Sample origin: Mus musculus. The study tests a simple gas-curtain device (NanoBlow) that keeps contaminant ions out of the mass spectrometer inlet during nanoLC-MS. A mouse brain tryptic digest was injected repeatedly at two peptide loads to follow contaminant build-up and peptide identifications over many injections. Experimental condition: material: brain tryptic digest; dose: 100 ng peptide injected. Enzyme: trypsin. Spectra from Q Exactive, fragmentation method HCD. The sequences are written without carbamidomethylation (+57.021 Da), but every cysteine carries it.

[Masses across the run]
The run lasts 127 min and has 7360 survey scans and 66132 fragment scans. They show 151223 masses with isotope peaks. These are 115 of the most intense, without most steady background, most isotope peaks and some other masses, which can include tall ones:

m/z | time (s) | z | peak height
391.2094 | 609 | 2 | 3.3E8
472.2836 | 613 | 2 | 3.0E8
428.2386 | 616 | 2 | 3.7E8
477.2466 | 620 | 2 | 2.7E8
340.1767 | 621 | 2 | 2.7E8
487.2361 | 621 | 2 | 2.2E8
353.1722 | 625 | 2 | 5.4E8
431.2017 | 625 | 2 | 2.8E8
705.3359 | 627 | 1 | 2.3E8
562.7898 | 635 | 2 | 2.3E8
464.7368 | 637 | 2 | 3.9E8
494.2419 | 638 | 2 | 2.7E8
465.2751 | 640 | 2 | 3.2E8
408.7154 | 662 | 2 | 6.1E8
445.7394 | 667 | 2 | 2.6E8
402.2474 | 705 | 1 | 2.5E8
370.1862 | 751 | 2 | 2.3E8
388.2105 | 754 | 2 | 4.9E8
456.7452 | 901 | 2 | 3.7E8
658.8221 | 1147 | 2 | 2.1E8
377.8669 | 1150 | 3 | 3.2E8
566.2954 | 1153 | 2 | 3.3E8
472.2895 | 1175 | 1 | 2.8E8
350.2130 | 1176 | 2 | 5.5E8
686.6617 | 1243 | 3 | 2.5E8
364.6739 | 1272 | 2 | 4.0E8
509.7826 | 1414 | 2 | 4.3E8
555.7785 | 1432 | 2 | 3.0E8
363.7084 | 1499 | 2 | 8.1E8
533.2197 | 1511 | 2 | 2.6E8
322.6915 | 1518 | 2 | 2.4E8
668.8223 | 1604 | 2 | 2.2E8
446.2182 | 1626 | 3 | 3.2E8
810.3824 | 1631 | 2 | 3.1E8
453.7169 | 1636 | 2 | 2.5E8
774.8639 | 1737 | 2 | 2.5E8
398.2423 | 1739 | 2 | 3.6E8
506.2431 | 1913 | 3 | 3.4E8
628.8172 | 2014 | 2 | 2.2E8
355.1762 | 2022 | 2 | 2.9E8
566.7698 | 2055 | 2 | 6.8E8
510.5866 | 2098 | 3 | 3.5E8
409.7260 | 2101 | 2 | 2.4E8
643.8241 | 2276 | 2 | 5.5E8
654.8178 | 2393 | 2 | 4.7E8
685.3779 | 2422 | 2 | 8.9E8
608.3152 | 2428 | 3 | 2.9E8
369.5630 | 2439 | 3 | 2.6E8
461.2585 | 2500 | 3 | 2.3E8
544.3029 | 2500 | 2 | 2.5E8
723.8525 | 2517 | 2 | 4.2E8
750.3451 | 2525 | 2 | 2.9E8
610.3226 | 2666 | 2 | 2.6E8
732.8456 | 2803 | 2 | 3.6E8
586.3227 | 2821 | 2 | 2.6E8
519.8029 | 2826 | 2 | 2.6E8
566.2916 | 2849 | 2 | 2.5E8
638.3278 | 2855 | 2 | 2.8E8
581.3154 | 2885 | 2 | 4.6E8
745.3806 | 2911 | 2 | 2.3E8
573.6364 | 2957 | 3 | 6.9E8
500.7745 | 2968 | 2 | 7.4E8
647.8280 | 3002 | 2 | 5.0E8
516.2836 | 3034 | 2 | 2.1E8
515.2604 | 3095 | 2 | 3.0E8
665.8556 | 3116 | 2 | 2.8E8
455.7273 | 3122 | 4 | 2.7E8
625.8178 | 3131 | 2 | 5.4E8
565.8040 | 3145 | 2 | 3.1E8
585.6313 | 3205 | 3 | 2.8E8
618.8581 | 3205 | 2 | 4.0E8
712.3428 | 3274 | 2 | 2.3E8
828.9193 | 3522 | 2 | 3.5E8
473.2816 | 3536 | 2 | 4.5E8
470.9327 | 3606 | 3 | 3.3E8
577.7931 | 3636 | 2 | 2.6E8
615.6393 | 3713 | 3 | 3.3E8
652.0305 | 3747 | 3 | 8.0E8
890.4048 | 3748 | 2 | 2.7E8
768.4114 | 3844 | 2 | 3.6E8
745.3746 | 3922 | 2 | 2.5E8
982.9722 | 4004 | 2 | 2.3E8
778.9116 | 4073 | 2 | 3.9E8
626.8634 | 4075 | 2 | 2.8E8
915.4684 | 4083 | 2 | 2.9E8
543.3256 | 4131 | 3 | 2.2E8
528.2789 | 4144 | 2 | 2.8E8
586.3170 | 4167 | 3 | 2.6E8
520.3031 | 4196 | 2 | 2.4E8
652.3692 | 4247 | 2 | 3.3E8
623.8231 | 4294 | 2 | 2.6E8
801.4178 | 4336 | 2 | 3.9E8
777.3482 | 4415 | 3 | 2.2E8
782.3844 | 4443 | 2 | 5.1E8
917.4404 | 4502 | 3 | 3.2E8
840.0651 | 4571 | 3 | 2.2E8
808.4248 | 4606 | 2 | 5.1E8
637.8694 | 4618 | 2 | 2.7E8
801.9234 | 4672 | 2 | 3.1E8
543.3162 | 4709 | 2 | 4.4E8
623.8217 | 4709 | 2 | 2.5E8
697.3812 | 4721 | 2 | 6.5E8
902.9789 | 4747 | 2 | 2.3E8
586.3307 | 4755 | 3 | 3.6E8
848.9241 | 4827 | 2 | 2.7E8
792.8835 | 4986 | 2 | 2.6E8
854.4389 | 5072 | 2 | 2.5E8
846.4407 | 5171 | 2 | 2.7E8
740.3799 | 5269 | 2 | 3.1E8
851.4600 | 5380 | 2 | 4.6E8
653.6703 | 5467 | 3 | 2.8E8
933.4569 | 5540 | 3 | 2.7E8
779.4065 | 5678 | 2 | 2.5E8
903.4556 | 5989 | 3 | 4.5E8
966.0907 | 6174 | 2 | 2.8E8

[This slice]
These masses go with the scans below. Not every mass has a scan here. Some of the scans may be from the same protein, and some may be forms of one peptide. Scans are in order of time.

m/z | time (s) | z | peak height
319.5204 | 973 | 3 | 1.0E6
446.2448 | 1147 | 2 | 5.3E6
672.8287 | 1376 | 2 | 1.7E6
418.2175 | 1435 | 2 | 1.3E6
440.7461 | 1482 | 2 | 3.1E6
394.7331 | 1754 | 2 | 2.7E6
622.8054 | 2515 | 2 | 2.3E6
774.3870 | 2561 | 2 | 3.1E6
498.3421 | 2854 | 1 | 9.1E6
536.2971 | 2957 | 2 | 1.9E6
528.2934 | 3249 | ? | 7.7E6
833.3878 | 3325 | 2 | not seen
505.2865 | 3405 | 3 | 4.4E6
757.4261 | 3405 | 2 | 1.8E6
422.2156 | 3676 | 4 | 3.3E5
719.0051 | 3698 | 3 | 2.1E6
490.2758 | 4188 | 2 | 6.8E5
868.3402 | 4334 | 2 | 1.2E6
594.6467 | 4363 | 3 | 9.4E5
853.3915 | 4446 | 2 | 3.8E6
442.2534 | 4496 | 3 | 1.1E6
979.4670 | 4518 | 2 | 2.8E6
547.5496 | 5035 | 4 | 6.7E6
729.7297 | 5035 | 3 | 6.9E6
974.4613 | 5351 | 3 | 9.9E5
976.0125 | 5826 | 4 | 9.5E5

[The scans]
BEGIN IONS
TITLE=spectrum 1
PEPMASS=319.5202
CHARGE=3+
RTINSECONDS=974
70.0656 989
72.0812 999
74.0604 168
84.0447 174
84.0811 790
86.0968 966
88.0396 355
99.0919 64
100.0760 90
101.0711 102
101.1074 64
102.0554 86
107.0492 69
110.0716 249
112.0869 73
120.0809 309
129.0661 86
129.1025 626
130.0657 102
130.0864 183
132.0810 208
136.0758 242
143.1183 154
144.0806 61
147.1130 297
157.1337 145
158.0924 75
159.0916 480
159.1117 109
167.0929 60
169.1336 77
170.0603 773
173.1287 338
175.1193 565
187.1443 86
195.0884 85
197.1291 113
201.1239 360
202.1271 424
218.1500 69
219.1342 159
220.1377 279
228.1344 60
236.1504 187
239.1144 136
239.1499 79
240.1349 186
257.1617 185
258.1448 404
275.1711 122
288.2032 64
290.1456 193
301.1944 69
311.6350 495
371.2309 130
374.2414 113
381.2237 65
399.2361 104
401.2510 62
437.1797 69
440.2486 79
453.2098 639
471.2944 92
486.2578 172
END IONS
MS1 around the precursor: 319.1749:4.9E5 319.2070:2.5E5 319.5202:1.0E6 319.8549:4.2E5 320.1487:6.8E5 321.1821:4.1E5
Proposed peptides:
  EKLDNLPK (prob. 0.85)
Peak assignments: 70.0656 is immonium P, 74.0604 is y1++, 84.0447 is immonium E-H2O, 84.0811 is immonium K-NH3, 86.0968 is immonium L/I, 88.0396 is immonium D, 101.1074 is immonium K, 102.0554 is a1, 129.1025 is y1-H2O, 130.0864 is y1-NH3, 147.1130 is y1, 236.1504 is y4++, 240.1349 is b2-H2O, 258.1448 is b2, 371.2309 is b3, 471.2944 is y4, 486.2578 is b4

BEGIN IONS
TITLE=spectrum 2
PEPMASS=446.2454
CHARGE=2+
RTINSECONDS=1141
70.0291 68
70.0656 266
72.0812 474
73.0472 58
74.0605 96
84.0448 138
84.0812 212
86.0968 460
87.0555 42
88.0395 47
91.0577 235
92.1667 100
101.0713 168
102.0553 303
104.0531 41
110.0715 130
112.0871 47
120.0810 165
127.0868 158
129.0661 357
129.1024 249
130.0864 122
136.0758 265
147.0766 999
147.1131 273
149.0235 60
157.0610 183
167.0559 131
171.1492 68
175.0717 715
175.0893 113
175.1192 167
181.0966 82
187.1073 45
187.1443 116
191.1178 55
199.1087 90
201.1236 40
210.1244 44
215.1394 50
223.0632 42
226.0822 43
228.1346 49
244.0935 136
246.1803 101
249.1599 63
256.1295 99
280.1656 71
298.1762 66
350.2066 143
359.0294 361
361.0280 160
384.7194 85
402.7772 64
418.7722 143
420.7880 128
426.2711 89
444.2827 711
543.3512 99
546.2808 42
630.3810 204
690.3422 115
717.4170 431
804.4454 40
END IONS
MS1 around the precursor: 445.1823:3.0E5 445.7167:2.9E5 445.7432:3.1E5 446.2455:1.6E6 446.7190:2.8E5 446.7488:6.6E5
Proposed peptides:
  SSVERSVK (prob. 0.40)
Peak assignments: 72.0812 is immonium V, 84.0448 is immonium E-H2O, 84.0812 is immonium K-NH3, 102.0553 is immonium E, 112.0871 is immonium R-NH3, 129.1024 is y1-H2O, 130.0864 is y1-NH3, 147.0766 is a2, 147.1131 is y1, 157.0610 is b2-H2O, 175.0717 is b2, 246.1803 is y2, 256.1295 is b3-H2O, 350.2066 is y6-H2O++, 717.4170 is y6, 804.4454 is y7

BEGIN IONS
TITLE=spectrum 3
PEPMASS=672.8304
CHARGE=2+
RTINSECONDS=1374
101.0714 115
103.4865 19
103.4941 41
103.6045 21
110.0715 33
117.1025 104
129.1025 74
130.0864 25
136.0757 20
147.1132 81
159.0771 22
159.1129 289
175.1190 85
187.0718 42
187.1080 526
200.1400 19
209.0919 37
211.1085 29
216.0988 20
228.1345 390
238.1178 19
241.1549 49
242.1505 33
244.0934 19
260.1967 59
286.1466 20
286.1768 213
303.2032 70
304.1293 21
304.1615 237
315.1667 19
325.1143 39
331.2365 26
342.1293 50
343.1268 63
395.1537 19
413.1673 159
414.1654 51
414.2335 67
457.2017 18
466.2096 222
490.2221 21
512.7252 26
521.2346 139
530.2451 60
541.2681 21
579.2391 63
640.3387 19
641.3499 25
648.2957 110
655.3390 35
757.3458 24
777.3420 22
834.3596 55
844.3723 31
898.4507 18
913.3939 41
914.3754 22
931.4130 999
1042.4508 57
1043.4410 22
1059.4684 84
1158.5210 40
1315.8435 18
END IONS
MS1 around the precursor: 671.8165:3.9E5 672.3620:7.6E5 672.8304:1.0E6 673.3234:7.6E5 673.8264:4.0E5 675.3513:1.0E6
Proposed peptides:
  SVVQPGEGTADER (prob. 0.99)
Peak assignments: 101.0714 is immonium Q, 159.0771 is internal GT, 159.1129 is a2, 175.1190 is y1, 187.0718 is internal GE, 187.1080 is b2, 200.1400 is internal VQ-CO, 228.1345 is internal VQ, 244.0934 is internal GEG, 286.1768 is b3, 304.1615 is y2, 414.2335 is b4, 457.2017 is y9-H2O++, 466.2096 is y9++, 490.2221 is y4, 521.2346 is y10-H2O++, 648.2957 is y6, 777.3420 is y7, 834.3596 is y8, 913.3939 is y9-H2O, 931.4130 is y9, 1042.4508 is y10-NH3, 1059.4684 is y10

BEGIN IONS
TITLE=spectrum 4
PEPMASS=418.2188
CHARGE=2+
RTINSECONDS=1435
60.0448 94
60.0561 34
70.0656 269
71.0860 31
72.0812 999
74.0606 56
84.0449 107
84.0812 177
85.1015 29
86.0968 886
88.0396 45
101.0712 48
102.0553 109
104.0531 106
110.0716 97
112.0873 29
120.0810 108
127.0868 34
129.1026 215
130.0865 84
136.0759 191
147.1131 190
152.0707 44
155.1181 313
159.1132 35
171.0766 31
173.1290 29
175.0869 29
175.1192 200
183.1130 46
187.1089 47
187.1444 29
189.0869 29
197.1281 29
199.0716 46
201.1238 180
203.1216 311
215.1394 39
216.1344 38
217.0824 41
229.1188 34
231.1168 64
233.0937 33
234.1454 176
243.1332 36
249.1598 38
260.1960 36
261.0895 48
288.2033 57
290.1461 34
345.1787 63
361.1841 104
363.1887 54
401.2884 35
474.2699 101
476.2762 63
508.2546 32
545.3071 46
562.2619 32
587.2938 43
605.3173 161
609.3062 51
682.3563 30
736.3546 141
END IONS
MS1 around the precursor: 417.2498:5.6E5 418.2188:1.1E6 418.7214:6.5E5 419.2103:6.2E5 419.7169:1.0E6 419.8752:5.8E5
Proposed peptides:
  VMELESK (prob. 0.99)
Peak assignments: 60.0448 is immonium S, 72.0812 is immonium V, 84.0449 is immonium E-H2O, 84.0812 is immonium K-NH3, 86.0968 is immonium L/I, 102.0553 is immonium E, 104.0531 is immonium M, 129.1026 is y1-H2O, 130.0865 is y1-NH3, 147.1131 is y1, 189.0869 is internal ES-CO, 199.0716 is internal ES-H2O, 203.1216 is a2, 215.1394 is internal EL-CO, 216.1344 is y2-H2O, 217.0824 is internal ES, 231.1168 is b2, 234.1454 is y2, 243.1332 is internal EL, 261.0895 is internal ME, 345.1787 is y3-H2O, 363.1887 is y3, 476.2762 is y4, 605.3173 is y5, 736.3546 is y6

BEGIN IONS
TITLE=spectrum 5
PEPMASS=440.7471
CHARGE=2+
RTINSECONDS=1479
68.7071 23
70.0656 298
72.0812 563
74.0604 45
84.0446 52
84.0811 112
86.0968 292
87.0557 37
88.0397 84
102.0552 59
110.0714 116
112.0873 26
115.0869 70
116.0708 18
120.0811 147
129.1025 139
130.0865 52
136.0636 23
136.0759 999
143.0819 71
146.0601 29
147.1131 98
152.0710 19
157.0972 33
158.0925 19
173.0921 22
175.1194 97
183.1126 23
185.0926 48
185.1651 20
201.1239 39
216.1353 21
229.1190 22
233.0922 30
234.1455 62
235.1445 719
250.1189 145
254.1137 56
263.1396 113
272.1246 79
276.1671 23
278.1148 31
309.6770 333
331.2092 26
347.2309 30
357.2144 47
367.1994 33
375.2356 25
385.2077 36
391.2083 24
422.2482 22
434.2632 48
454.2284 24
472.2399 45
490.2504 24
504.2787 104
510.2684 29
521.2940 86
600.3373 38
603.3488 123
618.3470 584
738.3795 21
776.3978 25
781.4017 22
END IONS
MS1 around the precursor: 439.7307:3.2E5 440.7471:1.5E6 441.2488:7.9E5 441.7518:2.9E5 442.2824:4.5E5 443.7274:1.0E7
Proposed peptides:
  VYPSSLSK (prob. 0.99)
Peak assignments: 70.0656 is immonium P, 72.0812 is immonium V, 84.0811 is immonium K-NH3, 86.0968 is immonium L/I, 129.1025 is y1-H2O, 130.0865 is y1-NH3, 136.0759 is immonium Y, 147.1131 is y1, 157.0972 is internal PS-CO, 183.1126 is internal SL-H2O, 185.0926 is internal PS, 201.1239 is internal SL, 216.1353 is y2-H2O, 234.1455 is y2, 235.1445 is a2, 254.1137 is internal PSS-H2O, 263.1396 is b2, 272.1246 is internal PSS, 309.6770 is y6++, 347.2309 is y3, 385.2077 is internal PSSL, 391.2083 is y7++, 434.2632 is y4, 472.2399 is internal PSSLS, 521.2940 is y5, 600.3373 is y6-H2O, 618.3470 is y6

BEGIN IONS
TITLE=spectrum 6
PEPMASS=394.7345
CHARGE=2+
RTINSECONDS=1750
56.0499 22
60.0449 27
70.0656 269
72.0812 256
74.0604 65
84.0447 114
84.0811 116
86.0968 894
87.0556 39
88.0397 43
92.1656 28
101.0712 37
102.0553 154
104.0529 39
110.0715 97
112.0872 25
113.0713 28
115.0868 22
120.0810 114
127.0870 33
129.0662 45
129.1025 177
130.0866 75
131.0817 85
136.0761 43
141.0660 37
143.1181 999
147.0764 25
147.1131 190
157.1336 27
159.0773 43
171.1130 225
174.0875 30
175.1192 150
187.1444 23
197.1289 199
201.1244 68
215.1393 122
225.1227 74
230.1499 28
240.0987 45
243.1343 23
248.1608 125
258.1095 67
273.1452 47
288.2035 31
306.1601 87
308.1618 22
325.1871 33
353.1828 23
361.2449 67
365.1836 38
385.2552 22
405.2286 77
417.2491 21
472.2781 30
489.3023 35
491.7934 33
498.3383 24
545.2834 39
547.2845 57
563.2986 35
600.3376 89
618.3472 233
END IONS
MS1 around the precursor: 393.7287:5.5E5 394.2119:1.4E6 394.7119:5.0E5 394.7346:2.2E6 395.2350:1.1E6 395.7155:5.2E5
Proposed peptides:
  GLEQLTK (prob. 0.99)
Peak assignments: 74.0604 is immonium T, 84.0447 is immonium E-H2O, 84.0811 is immonium K-NH3, 86.0968 is immonium L/I, 101.0712 is immonium Q, 102.0553 is immonium E, 129.1025 is y1-H2O, 130.0866 is y1-NH3, 143.1181 is a2, 147.1131 is y1, 171.1130 is b2, 187.1444 is internal LT-CO, 197.1289 is internal LT-H2O, 215.1393 is internal LT, 225.1227 is internal LE-H2O, 230.1499 is y2-H2O, 240.0987 is internal EQ-H2O, 243.1343 is internal LE, 248.1608 is y2, 258.1095 is internal EQ, 361.2449 is y3, 472.2781 is y4-NH3, 489.3023 is y4, 600.3376 is y5-H2O, 618.3472 is y5

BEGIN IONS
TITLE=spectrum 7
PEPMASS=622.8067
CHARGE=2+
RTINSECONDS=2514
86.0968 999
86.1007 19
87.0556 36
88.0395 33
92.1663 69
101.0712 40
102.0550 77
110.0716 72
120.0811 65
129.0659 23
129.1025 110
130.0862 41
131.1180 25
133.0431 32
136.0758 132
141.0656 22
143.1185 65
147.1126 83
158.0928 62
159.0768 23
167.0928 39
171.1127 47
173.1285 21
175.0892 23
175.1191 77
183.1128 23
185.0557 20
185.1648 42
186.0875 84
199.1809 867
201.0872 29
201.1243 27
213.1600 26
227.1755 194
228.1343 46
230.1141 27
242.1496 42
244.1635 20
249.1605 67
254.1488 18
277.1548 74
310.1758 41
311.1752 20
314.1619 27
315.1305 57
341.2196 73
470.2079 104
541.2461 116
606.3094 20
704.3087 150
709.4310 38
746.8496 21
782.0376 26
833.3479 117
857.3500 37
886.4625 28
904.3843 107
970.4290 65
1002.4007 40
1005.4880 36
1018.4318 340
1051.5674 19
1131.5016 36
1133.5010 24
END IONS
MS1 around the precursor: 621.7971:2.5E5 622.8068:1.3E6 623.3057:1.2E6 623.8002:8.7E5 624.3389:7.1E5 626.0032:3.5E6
Proposed peptides:
  LINAEYACYK (prob. 0.99)
Peak assignments: 86.0968 is immonium L/I, 87.0556 is immonium N, 102.0550 is immonium E, 129.1025 is y1-H2O, 130.0862 is y1-NH3, 133.0431 is immonium C(cam), 136.0758 is immonium Y, 147.1126 is y1, 158.0928 is internal NA-CO, 186.0875 is internal NA, 199.1809 is a2, 201.0872 is internal AE, 227.1755 is b2, 228.1343 is internal IN, 310.1758 is y2, 315.1305 is internal NAE, 341.2196 is b3, 470.2079 is y3, 541.2461 is y4, 704.3087 is y5, 833.3479 is y6, 904.3843 is y7, 1018.4318 is y8, 1131.5016 is y9

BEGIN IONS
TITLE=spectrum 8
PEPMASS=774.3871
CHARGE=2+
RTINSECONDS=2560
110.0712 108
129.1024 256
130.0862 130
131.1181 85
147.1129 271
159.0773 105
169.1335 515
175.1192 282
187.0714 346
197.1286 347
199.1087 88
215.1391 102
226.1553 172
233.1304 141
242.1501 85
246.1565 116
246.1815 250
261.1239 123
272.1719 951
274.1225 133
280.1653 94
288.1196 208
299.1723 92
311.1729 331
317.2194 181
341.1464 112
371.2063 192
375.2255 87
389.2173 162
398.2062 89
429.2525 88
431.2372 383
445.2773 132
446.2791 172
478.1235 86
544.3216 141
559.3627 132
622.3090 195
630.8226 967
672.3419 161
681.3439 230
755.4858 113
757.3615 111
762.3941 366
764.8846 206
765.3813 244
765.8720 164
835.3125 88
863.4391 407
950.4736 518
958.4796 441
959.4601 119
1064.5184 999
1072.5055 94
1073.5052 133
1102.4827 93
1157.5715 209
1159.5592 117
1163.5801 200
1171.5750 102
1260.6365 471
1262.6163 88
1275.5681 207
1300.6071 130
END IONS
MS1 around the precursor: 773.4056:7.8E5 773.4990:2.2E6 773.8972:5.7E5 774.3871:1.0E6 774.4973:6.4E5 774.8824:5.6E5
Proposed peptides:
  GETPVNSTMSIGQAR (prob. 0.99)
Peak assignments: 159.0773 is a2, 169.1335 is internal PV-CO, 175.1192 is y1, 187.0714 is b2, 197.1286 is internal PV, 199.1087 is internal TP, 246.1565 is y2, 288.1196 is b3, 299.1723 is internal IGQ, 311.1729 is internal PVN, 398.2062 is internal PVNS, 431.2372 is y4, 544.3216 is y5, 622.3090 is y12-NH3++, 630.8226 is y12++, 672.3419 is y13-H2O++, 681.3439 is y13++, 762.3941 is y7, 765.8720 is precursor-NH3++, 863.4391 is y8, 950.4736 is y9, 1064.5184 is y10, 1163.5801 is y11, 1260.6365 is y12

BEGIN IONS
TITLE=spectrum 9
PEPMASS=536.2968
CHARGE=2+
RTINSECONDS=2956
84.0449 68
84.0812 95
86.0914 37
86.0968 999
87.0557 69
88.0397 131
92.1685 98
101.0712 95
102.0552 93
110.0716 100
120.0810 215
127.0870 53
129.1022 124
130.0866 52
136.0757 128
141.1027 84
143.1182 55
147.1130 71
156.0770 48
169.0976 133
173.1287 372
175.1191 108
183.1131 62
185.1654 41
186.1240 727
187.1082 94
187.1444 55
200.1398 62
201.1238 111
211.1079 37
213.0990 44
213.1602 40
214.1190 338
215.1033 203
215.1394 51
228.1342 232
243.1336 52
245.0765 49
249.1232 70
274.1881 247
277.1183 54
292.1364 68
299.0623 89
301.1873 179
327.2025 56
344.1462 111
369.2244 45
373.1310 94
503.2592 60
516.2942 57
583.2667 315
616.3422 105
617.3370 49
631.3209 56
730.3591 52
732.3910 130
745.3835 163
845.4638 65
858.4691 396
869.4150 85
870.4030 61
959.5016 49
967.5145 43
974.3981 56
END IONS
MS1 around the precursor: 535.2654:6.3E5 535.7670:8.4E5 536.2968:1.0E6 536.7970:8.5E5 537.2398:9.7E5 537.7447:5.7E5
Proposed peptides:
  NVLELNDVR (prob. 0.99)
Peak assignments: 84.0449 is immonium E-H2O, 86.0968 is immonium L/I, 87.0557 is a1, 88.0397 is immonium D, 102.0552 is immonium E, 175.1191 is y1, 186.1240 is a2, 214.1190 is b2, 274.1881 is y2, 327.2025 is b3, 503.2592 is y4, 616.3422 is y5, 745.3835 is y6, 858.4691 is y7

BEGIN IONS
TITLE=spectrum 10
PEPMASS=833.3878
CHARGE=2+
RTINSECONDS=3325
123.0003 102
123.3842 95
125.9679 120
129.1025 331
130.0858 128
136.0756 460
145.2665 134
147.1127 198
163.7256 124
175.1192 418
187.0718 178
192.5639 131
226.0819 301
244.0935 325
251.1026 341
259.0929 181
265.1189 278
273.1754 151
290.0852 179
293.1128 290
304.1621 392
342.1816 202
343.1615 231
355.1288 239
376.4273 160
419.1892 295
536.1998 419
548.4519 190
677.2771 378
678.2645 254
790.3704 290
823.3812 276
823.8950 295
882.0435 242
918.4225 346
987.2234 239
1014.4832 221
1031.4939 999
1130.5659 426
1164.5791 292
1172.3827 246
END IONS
Proposed peptides:
  YENEVLQLEEDER (prob. 0.99)
Peak assignments: 136.0756 is immonium Y, 175.1192 is y1, 226.0819 is internal EN-H2O, 244.0935 is internal EN, 259.0929 is internal EE, 265.1189 is a2, 293.1128 is b2, 304.1621 is y2, 343.1615 is internal NEV, 419.1892 is y3, 536.1998 is b4, 677.2771 is y5, 790.3704 is y6, 918.4225 is y7, 1014.4832 is y8-NH3, 1031.4939 is y8, 1130.5659 is y9

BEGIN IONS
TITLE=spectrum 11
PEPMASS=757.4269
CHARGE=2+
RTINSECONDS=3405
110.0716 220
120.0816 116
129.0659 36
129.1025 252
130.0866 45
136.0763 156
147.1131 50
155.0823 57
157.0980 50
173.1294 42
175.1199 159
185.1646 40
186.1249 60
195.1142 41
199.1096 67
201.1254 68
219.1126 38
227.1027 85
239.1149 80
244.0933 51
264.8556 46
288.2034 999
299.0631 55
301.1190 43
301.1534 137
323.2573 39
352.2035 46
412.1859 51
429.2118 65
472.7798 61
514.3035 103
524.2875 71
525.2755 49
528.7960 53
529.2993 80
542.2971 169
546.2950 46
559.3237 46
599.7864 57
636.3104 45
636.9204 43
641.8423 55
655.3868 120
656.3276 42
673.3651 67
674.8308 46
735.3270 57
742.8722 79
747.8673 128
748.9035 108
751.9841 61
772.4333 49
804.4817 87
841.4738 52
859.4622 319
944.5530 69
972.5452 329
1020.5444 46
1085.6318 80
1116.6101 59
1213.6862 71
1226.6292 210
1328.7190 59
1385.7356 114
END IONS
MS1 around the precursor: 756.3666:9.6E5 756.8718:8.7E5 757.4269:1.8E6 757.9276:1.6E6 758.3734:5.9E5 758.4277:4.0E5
Proposed peptides:
  KGDQILSVNGVDLR (prob. 0.99)
Peak assignments: 129.1025 is internal GV-CO, 157.0980 is internal GV, 173.1294 is internal LS-CO, 175.1199 is y1, 186.1249 is b2, 201.1254 is internal LS, 244.0933 is internal DQ, 288.2034 is y2, 301.1534 is b3, 412.1859 is b4-NH3, 429.2118 is b4, 514.3035 is a5, 524.2875 is b5-H2O, 525.2755 is b5-NH3, 542.2971 is b5, 559.3237 is y5, 655.3868 is b6, 656.3276 is y6-NH3, 673.3651 is y6, 748.9035 is precursor-NH3++, 772.4333 is y7, 841.4738 is b8, 859.4622 is y8, 972.5452 is y9, 1085.6318 is y10, 1213.6862 is y11, 1226.6292 is b12, 1328.7190 is y12, 1385.7356 is y13

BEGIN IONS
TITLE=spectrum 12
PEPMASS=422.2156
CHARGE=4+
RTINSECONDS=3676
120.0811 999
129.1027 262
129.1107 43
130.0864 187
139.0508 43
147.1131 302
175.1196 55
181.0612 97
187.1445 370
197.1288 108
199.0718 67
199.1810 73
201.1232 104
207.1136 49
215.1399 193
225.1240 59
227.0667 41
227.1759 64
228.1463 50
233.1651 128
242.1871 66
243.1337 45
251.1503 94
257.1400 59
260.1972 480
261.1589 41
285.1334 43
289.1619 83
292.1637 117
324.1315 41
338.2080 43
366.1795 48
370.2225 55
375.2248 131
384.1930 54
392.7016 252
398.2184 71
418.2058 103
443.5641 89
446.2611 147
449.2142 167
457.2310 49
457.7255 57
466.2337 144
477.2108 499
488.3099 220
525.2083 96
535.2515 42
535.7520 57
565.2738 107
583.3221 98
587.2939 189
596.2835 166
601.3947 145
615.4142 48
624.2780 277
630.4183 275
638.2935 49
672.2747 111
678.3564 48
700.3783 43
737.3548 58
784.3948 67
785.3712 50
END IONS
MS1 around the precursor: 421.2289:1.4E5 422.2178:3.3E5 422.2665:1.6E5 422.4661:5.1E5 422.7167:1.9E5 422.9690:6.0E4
Proposed peptides:
  EDLHFLFSNHGEIK (prob. 0.99)
Peak assignments: 120.0811 is immonium F, 129.1027 is y1-H2O, 130.0864 is y1-NH3, 147.1131 is y1, 215.1399 is internal EI-CO, 225.1240 is internal EI-H2O, 227.0667 is b2-H2O, 233.1651 is internal FL-CO, 242.1871 is y2-H2O, 243.1337 is internal EI, 251.1503 is internal LH, 257.1400 is internal HF-CO, 260.1972 is y2, 261.1589 is internal FL, 285.1334 is internal HF, 292.1637 is y5++, 324.1315 is internal HGE, 366.1795 is internal DLH, 392.7016 is y7++, 398.2184 is internal LHF, 443.5641 is y11+++, 446.2611 is y4, 457.2310 is y8-H2O++, 457.7255 is y8-NH3++, 466.2337 is y8++, 477.2108 is b4-H2O, 583.3221 is y5, 624.2780 is b5-H2O, 784.3948 is y7

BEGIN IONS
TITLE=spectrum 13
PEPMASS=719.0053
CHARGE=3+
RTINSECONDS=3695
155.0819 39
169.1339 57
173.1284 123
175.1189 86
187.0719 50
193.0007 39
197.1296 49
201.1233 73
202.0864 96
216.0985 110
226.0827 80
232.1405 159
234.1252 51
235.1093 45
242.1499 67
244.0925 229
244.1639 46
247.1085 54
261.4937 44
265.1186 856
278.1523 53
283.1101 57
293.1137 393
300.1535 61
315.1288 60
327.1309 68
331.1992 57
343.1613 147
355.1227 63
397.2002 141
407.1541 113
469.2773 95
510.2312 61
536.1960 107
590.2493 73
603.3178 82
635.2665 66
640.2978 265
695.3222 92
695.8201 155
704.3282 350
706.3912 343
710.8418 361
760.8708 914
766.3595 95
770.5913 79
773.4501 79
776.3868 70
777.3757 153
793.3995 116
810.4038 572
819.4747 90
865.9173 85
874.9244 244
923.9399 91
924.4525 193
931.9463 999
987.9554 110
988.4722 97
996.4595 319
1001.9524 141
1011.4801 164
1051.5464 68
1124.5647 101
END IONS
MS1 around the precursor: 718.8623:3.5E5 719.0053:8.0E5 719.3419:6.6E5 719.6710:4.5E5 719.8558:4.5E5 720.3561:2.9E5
Compared with scan 10, this peptide measures about 489.23 Da heavier. The peaks in common include that scan's b2, b4 and y1. Shifted by that mass: scan 10's y2 to 793.3995 (y6 here).
Proposed peptides:
  YENEVLQLEEDERFEGR (prob. 0.99)
Peak assignments: 175.1189 is y1, 187.0719 is internal EG, 216.0985 is internal EN-CO, 226.0827 is internal EN-H2O, 232.1405 is y2, 242.1499 is internal LQ, 244.0925 is internal EN, 265.1186 is a2, 293.1137 is b2, 343.1613 is internal NEV, 397.2002 is y6++, 407.1541 is b3, 510.2312 is y8-H2O++, 536.1960 is b4, 635.2665 is b5, 640.2978 is y10++, 695.3222 is y11-H2O++, 695.8201 is y11-NH3++, 704.3282 is y11++, 760.8708 is y12++, 793.3995 is y6, 810.4038 is y13++, 865.9173 is y14-H2O++, 874.9244 is y14++, 931.9463 is y15++, 987.9554 is y16-NH3++, 996.4595 is y16++

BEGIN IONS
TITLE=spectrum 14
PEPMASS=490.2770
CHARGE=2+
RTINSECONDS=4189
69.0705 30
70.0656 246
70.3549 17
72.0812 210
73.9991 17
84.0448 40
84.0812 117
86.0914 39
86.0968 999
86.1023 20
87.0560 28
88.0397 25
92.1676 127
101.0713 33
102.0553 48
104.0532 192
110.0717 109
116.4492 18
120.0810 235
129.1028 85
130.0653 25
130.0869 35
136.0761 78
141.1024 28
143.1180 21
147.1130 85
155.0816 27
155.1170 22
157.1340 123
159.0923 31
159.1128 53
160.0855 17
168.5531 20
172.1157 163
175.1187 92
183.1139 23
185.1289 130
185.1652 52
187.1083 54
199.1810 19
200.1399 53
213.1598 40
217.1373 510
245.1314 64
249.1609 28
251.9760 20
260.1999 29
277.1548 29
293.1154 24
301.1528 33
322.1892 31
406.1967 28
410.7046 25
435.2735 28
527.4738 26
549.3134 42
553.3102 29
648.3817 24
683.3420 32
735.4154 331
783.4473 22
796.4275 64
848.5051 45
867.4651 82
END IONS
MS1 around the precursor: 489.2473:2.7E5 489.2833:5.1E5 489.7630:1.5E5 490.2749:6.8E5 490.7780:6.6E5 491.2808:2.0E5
Proposed peptides:
  MISVNIFR (prob. 0.99)
Peak assignments: 72.0812 is immonium V, 86.0968 is immonium L/I, 87.0560 is immonium N, 104.0532 is immonium M, 120.0810 is immonium F, 159.1128 is internal SV-CO, 175.1187 is y1, 187.1083 is internal SV, 217.1373 is a2, 245.1314 is b2, 301.1528 is internal SVN, 322.1892 is y2, 435.2735 is y3, 549.3134 is y4, 648.3817 is y5, 735.4154 is y6, 848.5051 is y7

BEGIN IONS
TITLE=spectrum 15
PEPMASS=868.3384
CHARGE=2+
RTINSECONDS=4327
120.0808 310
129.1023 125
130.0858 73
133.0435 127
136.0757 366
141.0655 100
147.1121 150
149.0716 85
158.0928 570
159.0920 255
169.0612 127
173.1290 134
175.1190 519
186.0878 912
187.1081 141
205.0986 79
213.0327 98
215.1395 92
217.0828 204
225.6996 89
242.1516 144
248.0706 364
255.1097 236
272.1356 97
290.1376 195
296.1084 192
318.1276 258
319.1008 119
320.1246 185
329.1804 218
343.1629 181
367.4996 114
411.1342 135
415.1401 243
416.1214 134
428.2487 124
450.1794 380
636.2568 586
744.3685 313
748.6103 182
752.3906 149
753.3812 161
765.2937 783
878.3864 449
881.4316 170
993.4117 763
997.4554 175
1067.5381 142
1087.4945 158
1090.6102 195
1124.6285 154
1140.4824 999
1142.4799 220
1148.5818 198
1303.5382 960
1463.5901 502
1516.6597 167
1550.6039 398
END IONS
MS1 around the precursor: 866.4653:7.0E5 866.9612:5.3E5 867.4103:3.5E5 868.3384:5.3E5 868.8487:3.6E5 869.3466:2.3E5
Proposed peptides:
  NASCYFDIEWCDR (prob. 0.90)
Peak assignments: 120.0808 is immonium F, 133.0435 is immonium C(cam), 136.0757 is immonium Y, 158.0928 is a2, 159.0920 is immonium W, 169.0612 is b2-NH3, 175.1190 is y1, 186.0878 is b2, 248.0706 is internal SC, 255.1097 is b3-H2O, 272.1356 is y2-H2O, 411.1342 is internal SCY, 415.1401 is b4-H2O, 416.1214 is b4-NH3, 450.1794 is y3, 636.2568 is y4, 765.2937 is y5, 878.3864 is y6, 993.4117 is y7, 1140.4824 is y8, 1303.5382 is y9, 1463.5901 is y10, 1550.6039 is y11

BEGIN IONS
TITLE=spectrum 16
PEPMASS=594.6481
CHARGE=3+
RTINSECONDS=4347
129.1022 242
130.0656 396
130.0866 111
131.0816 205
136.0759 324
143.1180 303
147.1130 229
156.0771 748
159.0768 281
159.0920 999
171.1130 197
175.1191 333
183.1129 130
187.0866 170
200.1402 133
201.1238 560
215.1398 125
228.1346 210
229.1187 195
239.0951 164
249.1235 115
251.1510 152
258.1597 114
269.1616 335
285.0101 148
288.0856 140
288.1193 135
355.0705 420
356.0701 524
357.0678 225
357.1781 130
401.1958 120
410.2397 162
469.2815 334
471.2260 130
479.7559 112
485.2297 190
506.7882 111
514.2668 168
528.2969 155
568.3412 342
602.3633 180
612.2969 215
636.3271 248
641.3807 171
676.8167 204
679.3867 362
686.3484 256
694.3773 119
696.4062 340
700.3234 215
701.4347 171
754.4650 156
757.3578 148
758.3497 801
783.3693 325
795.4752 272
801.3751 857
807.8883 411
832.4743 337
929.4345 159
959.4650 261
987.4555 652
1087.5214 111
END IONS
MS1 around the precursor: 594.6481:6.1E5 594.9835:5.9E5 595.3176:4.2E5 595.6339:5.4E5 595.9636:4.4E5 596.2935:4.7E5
Proposed peptides:
  LREDEGTWVQVSLLH (prob. 0.99)
Peak assignments: 156.0771 is y1, 159.0920 is immonium W, 249.1235 is b4-NH3++, 251.1510 is y2-H2O, 269.1616 is y2, 288.1193 is internal EGT, 401.1958 is b7++, 469.2815 is y4, 485.2297 is b8-H2O++, 514.2668 is b4, 568.3412 is y5, 696.4062 is y6, 700.3234 is b6, 783.3693 is b7-H2O, 795.4752 is y7, 801.3751 is b7, 959.4650 is a8, 987.4555 is b8

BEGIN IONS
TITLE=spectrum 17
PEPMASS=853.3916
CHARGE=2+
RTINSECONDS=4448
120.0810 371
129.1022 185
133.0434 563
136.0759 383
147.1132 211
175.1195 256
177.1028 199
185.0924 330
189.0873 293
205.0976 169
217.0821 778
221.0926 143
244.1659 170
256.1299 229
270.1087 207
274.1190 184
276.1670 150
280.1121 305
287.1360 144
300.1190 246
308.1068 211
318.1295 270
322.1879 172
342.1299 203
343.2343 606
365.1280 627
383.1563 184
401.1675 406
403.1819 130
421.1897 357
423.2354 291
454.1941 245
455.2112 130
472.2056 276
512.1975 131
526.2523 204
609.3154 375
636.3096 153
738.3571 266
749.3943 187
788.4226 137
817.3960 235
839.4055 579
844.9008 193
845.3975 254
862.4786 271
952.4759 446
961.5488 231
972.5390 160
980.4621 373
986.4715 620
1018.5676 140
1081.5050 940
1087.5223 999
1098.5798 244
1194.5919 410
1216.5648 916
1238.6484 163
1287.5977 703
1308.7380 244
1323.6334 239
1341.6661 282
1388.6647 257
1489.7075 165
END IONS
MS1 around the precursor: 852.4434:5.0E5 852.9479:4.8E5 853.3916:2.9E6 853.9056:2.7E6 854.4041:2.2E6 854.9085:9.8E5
Proposed peptides:
  SETTAETFTEWTFR (prob. 0.99)
Peak assignments: 120.0810 is immonium F, 175.1195 is y1, 189.0873 is a2, 217.0821 is b2, 300.1190 is b3-H2O, 318.1295 is b3, 322.1879 is y2, 401.1675 is b4-H2O, 403.1819 is internal ETTA, 423.2354 is y3, 472.2056 is b5-H2O, 609.3154 is y4, 738.3571 is y5, 839.4055 is y6, 986.4715 is y7, 1087.5223 is y8, 1216.5648 is y9, 1287.5977 is y10, 1489.7075 is y12

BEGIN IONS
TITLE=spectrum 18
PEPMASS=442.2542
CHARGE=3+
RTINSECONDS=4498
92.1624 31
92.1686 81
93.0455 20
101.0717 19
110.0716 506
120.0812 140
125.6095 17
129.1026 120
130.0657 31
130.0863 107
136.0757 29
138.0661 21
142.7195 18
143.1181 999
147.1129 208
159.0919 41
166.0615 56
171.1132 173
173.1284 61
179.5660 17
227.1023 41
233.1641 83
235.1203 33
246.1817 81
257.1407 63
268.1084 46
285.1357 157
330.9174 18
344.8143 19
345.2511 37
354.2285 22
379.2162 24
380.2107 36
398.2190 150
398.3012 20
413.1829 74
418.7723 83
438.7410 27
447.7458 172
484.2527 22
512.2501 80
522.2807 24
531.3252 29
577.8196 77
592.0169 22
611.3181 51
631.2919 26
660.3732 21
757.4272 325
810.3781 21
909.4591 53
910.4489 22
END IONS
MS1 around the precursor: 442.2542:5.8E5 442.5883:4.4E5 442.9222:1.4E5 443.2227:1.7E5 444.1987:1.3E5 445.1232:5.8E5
Proposed peptides:
  GLLFHPEWVVK (prob. 0.99)
Peak assignments: 110.0716 is immonium H, 120.0812 is immonium F, 129.1026 is y1-H2O, 130.0863 is y1-NH3, 143.1181 is a2, 147.1129 is y1, 159.0919 is immonium W, 171.1132 is b2, 173.1284 is y3++, 227.1023 is internal PE, 235.1203 is internal HP, 246.1817 is y2, 257.1407 is internal FH-CO, 285.1357 is internal FH, 345.2511 is y3, 379.2162 is y6++, 398.2190 is internal LFH, 413.1829 is internal PEW, 438.7410 is y7-H2O++, 447.7458 is y7++, 512.2501 is internal PEWV, 531.3252 is y4, 577.8196 is y9++, 611.3181 is internal PEWVV, 660.3732 is y5, 757.4272 is y6

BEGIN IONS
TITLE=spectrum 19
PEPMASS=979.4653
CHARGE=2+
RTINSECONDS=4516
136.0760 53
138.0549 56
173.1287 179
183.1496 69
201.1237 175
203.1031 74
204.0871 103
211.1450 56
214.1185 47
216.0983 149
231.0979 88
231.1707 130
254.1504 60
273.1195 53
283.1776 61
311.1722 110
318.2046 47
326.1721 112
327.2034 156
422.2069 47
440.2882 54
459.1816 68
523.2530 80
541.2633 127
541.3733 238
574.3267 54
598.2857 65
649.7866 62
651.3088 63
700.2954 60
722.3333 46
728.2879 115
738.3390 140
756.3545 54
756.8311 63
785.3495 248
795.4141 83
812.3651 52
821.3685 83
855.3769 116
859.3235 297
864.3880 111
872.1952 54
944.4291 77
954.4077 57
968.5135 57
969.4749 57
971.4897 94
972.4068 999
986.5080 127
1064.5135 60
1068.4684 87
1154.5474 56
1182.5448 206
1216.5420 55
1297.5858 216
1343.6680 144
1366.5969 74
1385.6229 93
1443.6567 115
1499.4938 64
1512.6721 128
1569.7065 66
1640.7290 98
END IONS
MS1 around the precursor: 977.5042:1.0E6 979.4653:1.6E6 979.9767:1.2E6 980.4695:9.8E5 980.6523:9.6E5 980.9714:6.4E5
Proposed peptides:
  TEDSSAHMLPLDSQGASLV (prob. 0.99)
Peak assignments: 173.1287 is internal SL-CO, 183.1496 is internal LP-CO, 201.1237 is internal SL, 203.1031 is a2, 211.1450 is internal LP, 216.0983 is internal SQ, 231.0979 is b2, 231.1707 is y2, 273.1195 is internal SQG, 318.2046 is y3, 326.1721 is internal PLD, 541.2633 is internal PLDSQ, 574.3267 is y6, 598.2857 is internal PLDSQG, 700.2954 is a7, 728.2879 is b7, 756.8311 is b14++, 785.3495 is b15++, 812.3651 is b16-NH3++, 855.3769 is b17-H2O++, 859.3235 is b8, 864.3880 is b17++, 954.4077 is b9-H2O, 968.5135 is y10-H2O, 969.4749 is y10-NH3, 972.4068 is b9, 986.5080 is y10, 1182.5448 is b11, 1297.5858 is b12, 1366.5969 is b13-H2O, 1512.6721 is b14, 1569.7065 is b15, 1640.7290 is b16

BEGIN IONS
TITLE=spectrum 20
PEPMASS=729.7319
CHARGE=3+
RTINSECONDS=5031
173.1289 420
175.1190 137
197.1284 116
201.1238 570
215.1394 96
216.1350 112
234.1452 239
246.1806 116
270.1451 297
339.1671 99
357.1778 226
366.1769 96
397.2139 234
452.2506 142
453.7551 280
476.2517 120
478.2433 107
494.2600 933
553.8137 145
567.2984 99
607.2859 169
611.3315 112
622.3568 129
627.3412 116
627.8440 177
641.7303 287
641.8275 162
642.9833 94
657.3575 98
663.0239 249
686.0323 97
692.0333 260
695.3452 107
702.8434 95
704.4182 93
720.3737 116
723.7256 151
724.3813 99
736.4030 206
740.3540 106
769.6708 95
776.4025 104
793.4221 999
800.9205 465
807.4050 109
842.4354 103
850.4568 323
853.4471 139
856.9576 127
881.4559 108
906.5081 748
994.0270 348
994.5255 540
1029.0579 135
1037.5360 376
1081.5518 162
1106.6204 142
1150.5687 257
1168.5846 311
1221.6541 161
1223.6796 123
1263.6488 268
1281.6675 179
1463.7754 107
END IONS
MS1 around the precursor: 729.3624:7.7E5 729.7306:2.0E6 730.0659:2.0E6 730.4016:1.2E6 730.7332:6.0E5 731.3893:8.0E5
Proposed peptides:
  LSSSIVHEIDSILGNKPYSK (prob. 0.99)
Peak assignments: 173.1289 is a2, 201.1238 is b2, 216.1350 is y2-H2O, 234.1452 is y2, 270.1451 is b3-H2O, 357.1778 is b4-H2O, 366.1769 is internal VHE, 397.2139 is y3, 453.7551 is y8++, 476.2517 is y4-H2O, 494.2600 is y4, 553.8137 is y10++, 611.3315 is y11++, 622.3568 is y5, 663.0239 is y18+++, 692.0333 is y19+++, 723.7256 is precursor-H2O+++, 736.4030 is y6, 776.4025 is y7-NH3, 793.4221 is y7, 800.9205 is y14++, 850.4568 is y15++, 853.4471 is b8, 906.5081 is y8, 994.0270 is y18++, 994.5255 is y18++ isotope, 1037.5360 is y19++, 1081.5518 is b10, 1106.6204 is y10, 1150.5687 is b11-H2O, 1168.5846 is b11, 1221.6541 is y11, 1263.6488 is b12-H2O, 1281.6675 is b12, 1463.7754 is y13

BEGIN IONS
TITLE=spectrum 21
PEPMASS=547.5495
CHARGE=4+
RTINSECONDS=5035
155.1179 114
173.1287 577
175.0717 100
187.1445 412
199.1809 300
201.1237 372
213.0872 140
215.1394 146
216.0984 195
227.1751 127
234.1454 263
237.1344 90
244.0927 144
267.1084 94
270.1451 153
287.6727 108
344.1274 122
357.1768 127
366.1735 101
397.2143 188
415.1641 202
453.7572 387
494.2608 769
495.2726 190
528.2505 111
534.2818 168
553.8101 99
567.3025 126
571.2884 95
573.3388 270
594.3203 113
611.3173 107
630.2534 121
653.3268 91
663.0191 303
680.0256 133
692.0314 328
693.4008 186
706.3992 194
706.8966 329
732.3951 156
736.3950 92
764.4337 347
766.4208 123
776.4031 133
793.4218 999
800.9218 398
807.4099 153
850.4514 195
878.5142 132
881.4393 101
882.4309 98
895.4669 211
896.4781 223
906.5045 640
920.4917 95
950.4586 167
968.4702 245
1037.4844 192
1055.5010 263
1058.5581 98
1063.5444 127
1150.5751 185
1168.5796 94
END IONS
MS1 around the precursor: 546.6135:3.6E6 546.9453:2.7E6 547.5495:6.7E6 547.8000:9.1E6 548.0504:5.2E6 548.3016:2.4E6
The same neutral mass as scan 20, in a different charge state and at about the same time. Recurring here: scan 20's y8, y8++, y10++, y11++, y14++, y15++, y18+++ and y19+++.
Proposed peptides:
  LSSSIVHEIDSILGNKPYSK (prob. 0.99)
Peak assignments: 173.1287 is a2, 175.0717 is internal SS, 199.1809 is internal IL-CO, 201.1237 is b2, 227.1751 is internal IL, 234.1454 is y2, 237.1344 is internal VH, 267.1084 is internal HE, 270.1451 is b3-H2O, 357.1768 is b4-H2O, 397.2143 is y3, 453.7572 is y8++, 494.2608 is y4, 534.2818 is y14+++, 553.8101 is y10++, 567.3025 is y15+++, 611.3173 is y11++, 663.0191 is y18+++, 692.0314 is y19+++, 706.3992 is b7-H2O, 732.3951 is y13++, 736.3950 is y6, 776.4031 is y7-NH3, 793.4218 is y7, 800.9218 is y14++, 850.4514 is y15++, 906.5045 is y8, 1063.5444 is b10-H2O, 1150.5751 is b11-H2O, 1168.5796 is b11

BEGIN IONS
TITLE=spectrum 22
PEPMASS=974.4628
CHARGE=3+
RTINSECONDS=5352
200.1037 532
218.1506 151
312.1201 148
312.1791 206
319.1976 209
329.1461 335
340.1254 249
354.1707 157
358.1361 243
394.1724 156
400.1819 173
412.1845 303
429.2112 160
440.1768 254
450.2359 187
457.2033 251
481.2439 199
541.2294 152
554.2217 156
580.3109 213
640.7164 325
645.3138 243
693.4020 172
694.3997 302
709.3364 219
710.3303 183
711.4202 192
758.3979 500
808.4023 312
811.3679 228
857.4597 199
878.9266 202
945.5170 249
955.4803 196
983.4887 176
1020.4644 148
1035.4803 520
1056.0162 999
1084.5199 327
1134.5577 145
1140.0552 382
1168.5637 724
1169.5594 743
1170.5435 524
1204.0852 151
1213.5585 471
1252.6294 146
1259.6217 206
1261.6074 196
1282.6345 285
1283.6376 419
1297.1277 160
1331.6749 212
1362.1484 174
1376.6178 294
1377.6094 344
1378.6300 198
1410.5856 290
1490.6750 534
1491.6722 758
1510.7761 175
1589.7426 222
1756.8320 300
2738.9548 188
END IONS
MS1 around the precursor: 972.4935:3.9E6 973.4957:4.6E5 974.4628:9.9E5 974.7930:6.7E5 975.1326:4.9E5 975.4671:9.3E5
Proposed peptides:
  AQEADAGPAPWASGPNAACELVLTTMHR (prob. 0.90)
Peak assignments: 200.1037 is b2, 312.1201 is b3-NH3, 312.1791 is y2, 329.1461 is b3, 400.1819 is b4, 645.3138 is y5, 758.3979 is y6, 811.3679 is b9, 857.4597 is y7, 878.9266 is y16++, 1056.0162 is y19++, 1140.0552 is y21++, 1168.5637 is y22++, 1204.0852 is y23++, 1259.6217 is y10, 1261.6074 is y24++, 1297.1277 is y25++, 1756.8320 is y16

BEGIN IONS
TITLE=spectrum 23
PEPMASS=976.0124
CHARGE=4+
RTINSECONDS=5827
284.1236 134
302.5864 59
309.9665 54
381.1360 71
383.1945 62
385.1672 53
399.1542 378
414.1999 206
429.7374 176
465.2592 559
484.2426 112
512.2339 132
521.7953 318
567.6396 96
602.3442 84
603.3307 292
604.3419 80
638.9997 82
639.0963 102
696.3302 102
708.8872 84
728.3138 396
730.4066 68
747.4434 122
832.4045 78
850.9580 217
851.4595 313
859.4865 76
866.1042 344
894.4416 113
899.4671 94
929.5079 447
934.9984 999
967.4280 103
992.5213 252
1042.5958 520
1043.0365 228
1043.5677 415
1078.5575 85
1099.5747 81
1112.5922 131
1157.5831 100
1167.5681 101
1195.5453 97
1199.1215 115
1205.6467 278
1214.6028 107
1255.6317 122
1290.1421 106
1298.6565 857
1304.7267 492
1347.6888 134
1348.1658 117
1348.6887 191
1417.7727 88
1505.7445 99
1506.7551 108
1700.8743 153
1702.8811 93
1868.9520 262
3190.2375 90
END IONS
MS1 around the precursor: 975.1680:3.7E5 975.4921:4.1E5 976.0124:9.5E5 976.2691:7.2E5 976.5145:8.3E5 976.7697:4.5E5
Proposed peptides: unidentified

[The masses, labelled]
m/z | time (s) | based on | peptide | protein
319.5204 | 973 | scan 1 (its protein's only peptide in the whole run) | EKLDNLPK | Ankef1 (rests on one peptide)
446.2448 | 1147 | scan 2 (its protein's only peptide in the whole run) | SSVERSVK (only a guess) | Csnk2a2ip, if the peptide is right (rests on one peptide)
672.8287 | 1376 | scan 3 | SVVQPGEGTADER | Rims1
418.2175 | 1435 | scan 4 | VMELESK | Pafah1b1
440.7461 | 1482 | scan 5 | VYPSSLSK | Cand1
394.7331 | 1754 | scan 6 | GLEQLTK | Plcb1
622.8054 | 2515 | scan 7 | LINAEYACYK | Rap1gap
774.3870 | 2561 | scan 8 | GETPVNSTMSIGQAR | Gng3
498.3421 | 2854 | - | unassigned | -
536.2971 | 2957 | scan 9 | NVLELNDVR | Ptprd
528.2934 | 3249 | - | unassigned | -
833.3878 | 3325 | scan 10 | YENEVLQLEEDER | Scn1b
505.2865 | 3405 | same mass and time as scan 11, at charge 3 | KGDQILSVNGVDLR | Dlg4
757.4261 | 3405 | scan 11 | KGDQILSVNGVDLR | Dlg4
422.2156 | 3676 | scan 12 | EDLHFLFSNHGEIK | Ssb
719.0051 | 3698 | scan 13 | YENEVLQLEEDERFEGR | Scn1b
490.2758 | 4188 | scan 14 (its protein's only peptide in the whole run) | MISVNIFR | Ppp2r5b (rests on one peptide)
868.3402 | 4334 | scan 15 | NASCYFDIEWCDR | Fscn1
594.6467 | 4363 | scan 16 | LREDEGTWVQVSLLH | Mag
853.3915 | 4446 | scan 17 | SETTAETFTEWTFR | Scn1b
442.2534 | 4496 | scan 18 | GLLFHPEWVVK | Tnpo2
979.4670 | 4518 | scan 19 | TEDSSAHMLPLDSQGASLV | Ppp1r1a
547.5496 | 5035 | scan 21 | LSSSIVHEIDSILGNKPYSK | Kcnab2
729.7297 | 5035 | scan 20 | LSSSIVHEIDSILGNKPYSK | Kcnab2
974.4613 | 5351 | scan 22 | AQEADAGPAPWASGPNAACELVLTTMHR | Rab11fip5
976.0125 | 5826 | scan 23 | unassigned | -

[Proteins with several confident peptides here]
- Scans 10, 13 and 17: 3 peptides of Sodium channel regulatory subunit beta-1 (Scn1b, P97952). These scans cover residues 47-60 and 73-89 of its 218 residues.